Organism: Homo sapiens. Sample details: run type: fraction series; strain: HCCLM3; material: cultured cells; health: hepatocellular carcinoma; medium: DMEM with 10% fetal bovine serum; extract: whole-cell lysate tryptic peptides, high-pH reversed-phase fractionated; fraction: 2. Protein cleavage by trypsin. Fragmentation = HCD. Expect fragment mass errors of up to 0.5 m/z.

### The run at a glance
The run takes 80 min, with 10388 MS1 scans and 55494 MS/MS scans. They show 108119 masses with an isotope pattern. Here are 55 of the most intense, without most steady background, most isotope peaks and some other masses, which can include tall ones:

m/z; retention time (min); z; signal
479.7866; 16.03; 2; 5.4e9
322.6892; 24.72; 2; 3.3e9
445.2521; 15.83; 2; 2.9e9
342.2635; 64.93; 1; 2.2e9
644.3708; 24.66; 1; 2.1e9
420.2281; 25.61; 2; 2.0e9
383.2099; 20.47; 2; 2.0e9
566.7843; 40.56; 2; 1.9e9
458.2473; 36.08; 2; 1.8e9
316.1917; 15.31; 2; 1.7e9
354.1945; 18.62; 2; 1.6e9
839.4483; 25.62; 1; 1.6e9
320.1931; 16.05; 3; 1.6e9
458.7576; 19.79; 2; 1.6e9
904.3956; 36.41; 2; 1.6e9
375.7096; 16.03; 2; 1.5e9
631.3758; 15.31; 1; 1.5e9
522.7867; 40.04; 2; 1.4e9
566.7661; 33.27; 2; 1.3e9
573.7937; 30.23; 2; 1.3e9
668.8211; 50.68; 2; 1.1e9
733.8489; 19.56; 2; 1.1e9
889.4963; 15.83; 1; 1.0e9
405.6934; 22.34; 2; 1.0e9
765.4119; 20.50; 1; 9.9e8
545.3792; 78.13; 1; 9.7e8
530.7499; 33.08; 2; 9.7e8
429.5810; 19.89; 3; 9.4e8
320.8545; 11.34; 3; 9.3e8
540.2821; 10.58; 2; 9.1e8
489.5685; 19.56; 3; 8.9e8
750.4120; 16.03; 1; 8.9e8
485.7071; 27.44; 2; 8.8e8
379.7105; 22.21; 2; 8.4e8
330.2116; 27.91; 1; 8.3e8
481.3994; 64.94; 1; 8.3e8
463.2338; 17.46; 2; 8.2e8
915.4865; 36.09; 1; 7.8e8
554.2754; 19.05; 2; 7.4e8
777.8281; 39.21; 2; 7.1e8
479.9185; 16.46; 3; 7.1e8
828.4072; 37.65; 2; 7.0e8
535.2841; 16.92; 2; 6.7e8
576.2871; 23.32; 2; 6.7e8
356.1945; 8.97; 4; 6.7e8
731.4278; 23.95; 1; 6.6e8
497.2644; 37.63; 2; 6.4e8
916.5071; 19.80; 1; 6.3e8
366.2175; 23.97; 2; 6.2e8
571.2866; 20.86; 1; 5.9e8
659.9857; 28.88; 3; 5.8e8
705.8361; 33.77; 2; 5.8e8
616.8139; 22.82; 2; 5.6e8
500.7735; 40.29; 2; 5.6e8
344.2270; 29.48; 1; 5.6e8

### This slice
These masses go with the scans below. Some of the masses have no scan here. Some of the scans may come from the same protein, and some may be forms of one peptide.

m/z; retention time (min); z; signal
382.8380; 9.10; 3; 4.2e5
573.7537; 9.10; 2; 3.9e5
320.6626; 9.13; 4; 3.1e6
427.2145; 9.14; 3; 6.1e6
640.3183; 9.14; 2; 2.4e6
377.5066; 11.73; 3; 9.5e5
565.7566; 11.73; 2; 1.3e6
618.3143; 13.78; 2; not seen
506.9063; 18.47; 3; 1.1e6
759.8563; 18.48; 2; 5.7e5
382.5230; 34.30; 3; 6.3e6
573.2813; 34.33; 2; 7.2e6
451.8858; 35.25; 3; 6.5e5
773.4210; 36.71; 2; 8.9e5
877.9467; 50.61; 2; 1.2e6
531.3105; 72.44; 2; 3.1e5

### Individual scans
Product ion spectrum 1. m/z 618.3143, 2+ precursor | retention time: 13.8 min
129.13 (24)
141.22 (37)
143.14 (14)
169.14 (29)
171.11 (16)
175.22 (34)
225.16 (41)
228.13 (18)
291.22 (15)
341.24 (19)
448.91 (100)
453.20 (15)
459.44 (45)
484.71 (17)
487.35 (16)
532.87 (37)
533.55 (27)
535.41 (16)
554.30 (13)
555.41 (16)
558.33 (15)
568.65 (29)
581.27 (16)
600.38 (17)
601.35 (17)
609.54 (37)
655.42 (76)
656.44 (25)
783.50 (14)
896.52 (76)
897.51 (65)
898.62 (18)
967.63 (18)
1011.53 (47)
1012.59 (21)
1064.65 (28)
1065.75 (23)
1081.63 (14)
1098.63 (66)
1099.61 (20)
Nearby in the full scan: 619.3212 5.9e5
Peptide call: HSNNQPAAGALR
Certainty: 99%
From: Selenocysteine insertion sequence-binding protein 2-like (SECISBP2L, Q93073)
Peaks accounted for:
- 175.22: y1
- 225.16: b2
- 341.24: y3-18
- 453.20: b4
- 487.35: y5
- 558.33: y6
- 581.27: b5
- 609.54: prec-18^2
- 655.42: y7
- 656.44: y7+i
- 783.50: y8
- 897.51: y9
- 898.62: y9+i
- 1011.53: y10
- 1012.59: y10+i
- 1081.63: y11-17
- 1098.63: y11
- 1099.61: y11+i

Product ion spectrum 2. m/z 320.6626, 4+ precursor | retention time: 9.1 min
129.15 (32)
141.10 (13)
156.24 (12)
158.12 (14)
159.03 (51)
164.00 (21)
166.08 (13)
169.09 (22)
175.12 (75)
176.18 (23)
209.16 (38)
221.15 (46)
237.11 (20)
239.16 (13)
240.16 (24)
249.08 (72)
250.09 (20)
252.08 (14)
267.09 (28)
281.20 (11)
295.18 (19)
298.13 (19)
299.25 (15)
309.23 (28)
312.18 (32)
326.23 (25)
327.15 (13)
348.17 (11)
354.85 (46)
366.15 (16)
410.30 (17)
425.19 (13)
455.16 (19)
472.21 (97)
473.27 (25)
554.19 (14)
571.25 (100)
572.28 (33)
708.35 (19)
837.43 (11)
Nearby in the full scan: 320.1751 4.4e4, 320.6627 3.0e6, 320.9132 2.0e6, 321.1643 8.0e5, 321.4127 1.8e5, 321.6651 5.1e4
Peptide call: KGASVEHVC(+57.02)HR
Certainty: 99%
From: Developmentally-regulated GTP-binding protein 2 (DRG2, P55039)
Peaks accounted for:
- 129.15: b3^2
- 158.12: a2 or y1-17
- 169.09: b2-17
- 175.12: y1
- 239.16: b3-18
- 240.16: b3-17
- 295.18: y2-17
- 312.18: y2
- 326.23: b4-18
- 354.85: y5^2
- 410.30: y6-18^2
- 455.16: y3-17
- 472.21: y3
- 473.27: y3+i
- 571.25: y4
- 708.35: y5
- 837.43: y6

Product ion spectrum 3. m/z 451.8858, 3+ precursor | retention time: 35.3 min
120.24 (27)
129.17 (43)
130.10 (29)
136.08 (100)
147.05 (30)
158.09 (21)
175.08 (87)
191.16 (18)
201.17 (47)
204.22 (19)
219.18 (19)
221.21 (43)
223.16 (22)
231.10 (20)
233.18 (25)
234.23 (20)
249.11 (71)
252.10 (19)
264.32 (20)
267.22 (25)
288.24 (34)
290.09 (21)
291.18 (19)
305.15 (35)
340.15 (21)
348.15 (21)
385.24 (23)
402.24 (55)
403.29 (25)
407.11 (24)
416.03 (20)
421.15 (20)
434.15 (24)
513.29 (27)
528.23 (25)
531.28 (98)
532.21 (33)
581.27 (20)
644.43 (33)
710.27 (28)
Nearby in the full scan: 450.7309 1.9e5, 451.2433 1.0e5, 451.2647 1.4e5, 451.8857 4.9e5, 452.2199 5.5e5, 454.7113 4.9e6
Peptide call: KYEC(+57.02)ELENLR
Certainty: 99%
From: GRIP and coiled-coil domain-containing protein 2 (GCC2, Q8IWJ2)
Peaks accounted for:
- 136.08: imm. Y
- 147.05: b2^2
- 158.09: y1-17
- 175.08: y1
- 288.24: y2
- 385.24: y3-17
- 402.24: y3
- 421.15: b3
- 513.29: y4-18
- 531.28: y4
- 532.21: y4+i
- 581.27: b4
- 644.43: y5
- 710.27: b5

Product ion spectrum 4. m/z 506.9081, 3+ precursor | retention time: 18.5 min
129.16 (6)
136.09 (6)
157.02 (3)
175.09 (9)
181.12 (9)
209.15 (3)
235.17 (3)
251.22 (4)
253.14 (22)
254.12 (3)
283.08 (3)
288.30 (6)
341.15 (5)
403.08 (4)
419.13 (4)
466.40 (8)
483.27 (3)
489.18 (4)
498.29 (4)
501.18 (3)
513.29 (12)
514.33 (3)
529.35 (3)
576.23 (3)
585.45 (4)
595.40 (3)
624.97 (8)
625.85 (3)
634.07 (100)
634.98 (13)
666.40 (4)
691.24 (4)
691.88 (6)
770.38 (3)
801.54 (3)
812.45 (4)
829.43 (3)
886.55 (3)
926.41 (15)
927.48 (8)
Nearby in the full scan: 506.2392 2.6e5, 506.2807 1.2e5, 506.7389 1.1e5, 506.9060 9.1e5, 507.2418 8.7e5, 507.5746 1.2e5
Peptide call: HDPSRPYAEQYR
Certainty: 99%
From: TBC1 domain family member 8 (TBC1D8, O95759)
Peaks accounted for:
- 136.09: imm. Y
- 175.09: y1
- 235.17: b2-18
- 253.14: b2
- 466.40: y3
- 585.45: y9^2
- 595.40: y4
- 624.97: y10-18^2
- 634.07: y10^2
- 666.40: y5
- 829.43: y6
- 926.41: y7
- 927.48: y7+i

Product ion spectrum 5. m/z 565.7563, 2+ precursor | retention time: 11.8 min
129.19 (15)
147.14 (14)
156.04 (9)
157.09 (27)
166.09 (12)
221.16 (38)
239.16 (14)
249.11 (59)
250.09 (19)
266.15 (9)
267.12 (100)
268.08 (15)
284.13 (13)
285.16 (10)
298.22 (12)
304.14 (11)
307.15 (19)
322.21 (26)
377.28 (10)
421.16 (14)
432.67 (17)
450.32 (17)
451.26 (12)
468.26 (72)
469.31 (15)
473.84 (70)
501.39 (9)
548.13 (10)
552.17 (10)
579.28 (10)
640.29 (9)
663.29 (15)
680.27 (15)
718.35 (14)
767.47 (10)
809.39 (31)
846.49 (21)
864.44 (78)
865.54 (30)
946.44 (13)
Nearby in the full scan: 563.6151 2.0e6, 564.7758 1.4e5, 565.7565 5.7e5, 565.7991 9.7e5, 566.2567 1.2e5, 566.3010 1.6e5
Peptide call: AIHEQMNC(+57.02)K
Certainty: 99%
From: RanBP-type and C3HC4-type zinc finger-containing protein 1 (RBCK1, Q9BYM8)
Peaks accounted for:
- 129.19: y1-18
- 147.14: y1
- 157.09: a2
- 304.14: b3-18
- 307.15: y2
- 322.21: b3
- 421.16: y3
- 451.26: b4
- 473.84: y7^2
- 552.17: y4
- 579.28: b5
- 663.29: y5-17
- 680.27: y5
- 809.39: y6
- 946.44: y7

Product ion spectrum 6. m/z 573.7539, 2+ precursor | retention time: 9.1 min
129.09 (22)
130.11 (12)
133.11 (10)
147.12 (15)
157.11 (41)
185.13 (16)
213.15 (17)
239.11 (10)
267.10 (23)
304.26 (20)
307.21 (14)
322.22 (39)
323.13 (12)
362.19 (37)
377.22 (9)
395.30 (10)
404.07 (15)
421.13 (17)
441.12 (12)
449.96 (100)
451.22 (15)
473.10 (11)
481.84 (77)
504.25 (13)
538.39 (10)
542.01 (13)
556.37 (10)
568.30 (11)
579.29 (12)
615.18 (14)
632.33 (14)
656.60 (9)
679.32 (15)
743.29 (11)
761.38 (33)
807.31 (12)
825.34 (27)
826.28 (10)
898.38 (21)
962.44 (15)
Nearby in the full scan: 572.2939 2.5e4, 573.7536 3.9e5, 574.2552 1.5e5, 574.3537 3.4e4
Against scan 5, this peptide measures about 16.00 Da heavier. Shared peaks include scan 5's b3, b4, b5, y1, y2 and y3. Shifted by that mass, divided by the ion's charge: scan 5's y4 to 568.30, y6 to 825.34, y7 to 962.44, y7^2 to 481.84.
Peptide call: AIHEQM(+15.99)NC(+57.02)K
Certainty: 99%
From: RanBP-type and C3HC4-type zinc finger-containing protein 1 (RBCK1, Q9BYM8)
Peaks accounted for:
- 129.09: y1-18
- 147.12: y1
- 157.11: a2
- 185.13: b2
- 304.26: b3-18
- 307.21: y2
- 322.22: b3
- 421.13: y3
- 451.22: b4
- 481.84: y7^2
- 538.39: y8^2
- 568.30: y4
- 579.29: b5
- 807.31: y6-18
- 825.34: y6
- 826.28: y6+i
- 962.44: y7

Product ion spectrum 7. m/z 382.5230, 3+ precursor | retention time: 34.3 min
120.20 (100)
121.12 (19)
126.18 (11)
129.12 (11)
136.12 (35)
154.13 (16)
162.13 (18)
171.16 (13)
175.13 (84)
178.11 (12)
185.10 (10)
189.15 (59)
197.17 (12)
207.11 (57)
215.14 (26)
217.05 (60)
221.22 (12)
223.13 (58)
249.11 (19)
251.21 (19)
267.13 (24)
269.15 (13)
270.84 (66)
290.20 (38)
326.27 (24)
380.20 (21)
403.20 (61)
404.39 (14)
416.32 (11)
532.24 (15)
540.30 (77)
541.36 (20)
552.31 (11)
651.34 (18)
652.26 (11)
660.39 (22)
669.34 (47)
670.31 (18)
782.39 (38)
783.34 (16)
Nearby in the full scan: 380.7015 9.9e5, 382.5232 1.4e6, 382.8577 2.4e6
Peptide call: FSELEHLDR
Certainty: 99%
From: TGF-beta receptor type-2 (TGFBR2, P37173)
Peaks accounted for:
- 120.20: imm. F
- 175.13: y1
- 207.11: a2
- 270.84: y4^2
- 290.20: y2
- 326.27: y5-18^2
- 403.20: y3
- 404.39: y3+i
- 540.30: y4
- 541.36: y4+i
- 651.34: y5-18
- 669.34: y5
- 670.31: y5+i
- 782.39: y6
- 783.34: y6+i

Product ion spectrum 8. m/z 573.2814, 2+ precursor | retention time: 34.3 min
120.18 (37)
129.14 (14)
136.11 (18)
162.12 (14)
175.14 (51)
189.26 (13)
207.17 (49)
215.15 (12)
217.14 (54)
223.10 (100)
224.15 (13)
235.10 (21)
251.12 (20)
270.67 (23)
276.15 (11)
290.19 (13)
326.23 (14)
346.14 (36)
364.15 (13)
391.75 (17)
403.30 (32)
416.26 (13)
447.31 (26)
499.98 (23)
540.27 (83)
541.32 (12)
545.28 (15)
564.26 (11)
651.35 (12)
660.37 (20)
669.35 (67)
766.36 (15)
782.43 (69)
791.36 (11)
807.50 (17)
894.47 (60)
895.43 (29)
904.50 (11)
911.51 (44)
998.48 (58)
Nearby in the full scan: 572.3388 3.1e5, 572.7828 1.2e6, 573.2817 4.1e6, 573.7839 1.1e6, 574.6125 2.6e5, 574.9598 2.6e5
The same neutral mass as scan 7, in a different charge state and at about the same time. Recurring here: scan 7's y1, y2, y3, y4, y4^2, y5 and y6.
Peptide call: FSELEHLDR
Certainty: 99%
From: TGF-beta receptor type-2 (TGFBR2, P37173)
Peaks accounted for:
- 175.14: y1
- 207.17: a2
- 217.14: b2-18
- 235.10: b2
- 270.67: y4^2
- 290.19: y2
- 326.23: y5-18^2
- 346.14: b3-18
- 364.15: b3
- 391.75: y6^2
- 403.30: y3
- 447.31: y7-18^2
- 499.98: y8^2
- 540.27: y4
- 541.32: y4+i
- 564.26: prec-18^2
- 651.35: y5-18
- 669.35: y5
- 782.43: y6
- 894.47: y7-17
- 895.43: y7-17+i
- 911.51: y7
- 998.48: y8

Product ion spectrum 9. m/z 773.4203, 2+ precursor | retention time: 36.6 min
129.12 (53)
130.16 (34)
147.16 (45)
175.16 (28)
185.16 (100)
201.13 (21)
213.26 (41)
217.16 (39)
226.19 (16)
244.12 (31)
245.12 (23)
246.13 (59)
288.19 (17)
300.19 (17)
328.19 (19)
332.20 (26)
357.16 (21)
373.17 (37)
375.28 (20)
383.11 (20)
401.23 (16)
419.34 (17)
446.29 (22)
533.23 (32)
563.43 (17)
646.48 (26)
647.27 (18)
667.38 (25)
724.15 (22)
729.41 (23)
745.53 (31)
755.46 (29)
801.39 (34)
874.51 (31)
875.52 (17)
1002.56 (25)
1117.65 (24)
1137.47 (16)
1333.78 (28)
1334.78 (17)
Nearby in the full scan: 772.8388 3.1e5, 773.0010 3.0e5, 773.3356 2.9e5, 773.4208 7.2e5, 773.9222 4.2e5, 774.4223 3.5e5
Peptide call: VLSEDKEVLSAEVK
Certainty: 99%
From: GRIP and coiled-coil domain-containing protein 2 (GCC2, Q8IWJ2)
Peaks accounted for:
- 129.12: y1-18
- 147.16: y1
- 185.16: a2
- 213.26: b2
- 246.13: y2
- 300.19: b3
- 357.16: y3-18
- 373.17: y7^2
- 375.28: y3
- 401.23: a4 or b7^2
- 446.29: y4
- 533.23: y5
- 646.48: y6
- 667.38: y12^2
- 724.15: y13^2
- 745.53: y7
- 801.39: b7
- 874.51: y8
- 875.52: y8+i
- 1002.56: y9
- 1117.65: y10
- 1333.78: y12
- 1334.78: y12+i

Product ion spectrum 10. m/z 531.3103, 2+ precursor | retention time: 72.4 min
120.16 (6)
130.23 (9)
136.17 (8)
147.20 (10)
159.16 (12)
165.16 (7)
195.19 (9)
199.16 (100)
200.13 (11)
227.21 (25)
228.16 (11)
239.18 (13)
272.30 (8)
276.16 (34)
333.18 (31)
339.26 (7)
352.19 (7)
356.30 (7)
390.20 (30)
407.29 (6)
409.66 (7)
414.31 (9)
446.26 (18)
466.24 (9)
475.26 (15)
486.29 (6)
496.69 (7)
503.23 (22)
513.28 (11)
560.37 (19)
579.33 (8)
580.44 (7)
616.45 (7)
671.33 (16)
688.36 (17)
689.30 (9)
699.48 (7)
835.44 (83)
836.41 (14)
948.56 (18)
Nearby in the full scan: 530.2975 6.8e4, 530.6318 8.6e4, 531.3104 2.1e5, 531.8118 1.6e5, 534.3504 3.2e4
Peptide call: LLFQNLWK
Certainty: 90%
Peaks accounted for:
- 120.16: imm. F
- 147.20: y1
- 159.16: imm. W
- 199.16: a2
- 227.21: b2
- 333.18: y2
- 356.30: b3-18
- 446.26: y3
- 475.26: y7^2
- 560.37: y4
- 616.45: b5
- 671.33: y5-17
- 688.36: y5
- 689.30: y5+i
- 835.44: y6
- 836.41: y6+i
- 948.56: y7

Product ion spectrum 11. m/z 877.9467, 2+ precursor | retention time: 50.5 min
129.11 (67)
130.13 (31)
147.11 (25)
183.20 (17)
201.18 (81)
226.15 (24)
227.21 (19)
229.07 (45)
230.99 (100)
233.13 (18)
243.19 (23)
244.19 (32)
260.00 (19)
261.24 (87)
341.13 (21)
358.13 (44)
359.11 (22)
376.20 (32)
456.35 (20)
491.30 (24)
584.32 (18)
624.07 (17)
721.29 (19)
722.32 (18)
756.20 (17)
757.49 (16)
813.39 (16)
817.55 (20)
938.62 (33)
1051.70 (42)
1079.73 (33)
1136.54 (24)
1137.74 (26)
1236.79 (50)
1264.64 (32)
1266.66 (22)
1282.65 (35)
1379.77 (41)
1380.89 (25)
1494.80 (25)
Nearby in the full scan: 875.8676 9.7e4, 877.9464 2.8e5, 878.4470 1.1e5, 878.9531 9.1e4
Peptide call: DLEIERPILGQN(+0.98)DNK
Certainty: 99%
From: Protein NDRG3 (NDRG3, Q9UGV2)
Peaks accounted for:
- 129.11: y1-18
- 147.11: y1
- 201.18: a2
- 229.07: b2
- 243.19: y2-18
- 244.19: y2-17
- 261.24: y2
- 341.13: b3-17
- 358.13: b3
- 376.20: y3
- 491.30: y4
- 756.20: b6
- 1079.73: b9
- 1136.54: b10
- 1137.74: y10-18
- 1264.64: b11
- 1266.66: y11-18
- 1379.77: b12
- 1380.89: b12+i
- 1494.80: b13

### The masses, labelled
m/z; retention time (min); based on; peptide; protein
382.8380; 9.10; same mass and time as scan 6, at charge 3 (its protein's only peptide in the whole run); AIHEQM(+15.99)NC(+57.02)K; RBCK1 (rests on one peptide)
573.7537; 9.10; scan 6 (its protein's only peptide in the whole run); AIHEQM(+15.99)NC(+57.02)K; RBCK1 (rests on one peptide)
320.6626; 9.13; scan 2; KGASVEHVC(+57.02)HR; DRG2
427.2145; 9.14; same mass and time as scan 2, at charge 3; KGASVEHVC(+57.02)HR; DRG2
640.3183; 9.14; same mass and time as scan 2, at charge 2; KGASVEHVC(+57.02)HR; DRG2
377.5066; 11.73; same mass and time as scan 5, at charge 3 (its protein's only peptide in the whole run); AIHEQMNC(+57.02)K; RBCK1 (rests on one peptide)
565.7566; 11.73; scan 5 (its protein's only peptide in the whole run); AIHEQMNC(+57.02)K; RBCK1 (rests on one peptide)
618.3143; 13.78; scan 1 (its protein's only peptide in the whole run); HSNNQPAAGALR; SECISBP2L (rests on one peptide)
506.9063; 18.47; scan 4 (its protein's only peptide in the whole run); HDPSRPYAEQYR; TBC1D8 (rests on one peptide)
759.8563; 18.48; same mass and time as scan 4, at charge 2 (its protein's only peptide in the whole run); HDPSRPYAEQYR; TBC1D8 (rests on one peptide)
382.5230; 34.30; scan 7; FSELEHLDR; TGFBR2
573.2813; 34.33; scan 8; FSELEHLDR; TGFBR2
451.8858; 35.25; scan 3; KYEC(+57.02)ELENLR; GCC2
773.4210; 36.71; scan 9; VLSEDKEVLSAEVK; GCC2
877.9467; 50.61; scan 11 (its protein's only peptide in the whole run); DLEIERPILGQN(+0.98)DNK; NDRG3 (rests on one peptide)
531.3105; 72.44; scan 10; LLFQNLWK; -

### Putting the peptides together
- Scans 3 and 9: 2 peptides of GRIP and coiled-coil domain-containing protein 2 (GCC2, Q8IWJ2). These scans cover residues 294-303 and 675-688 of its 1684 residues.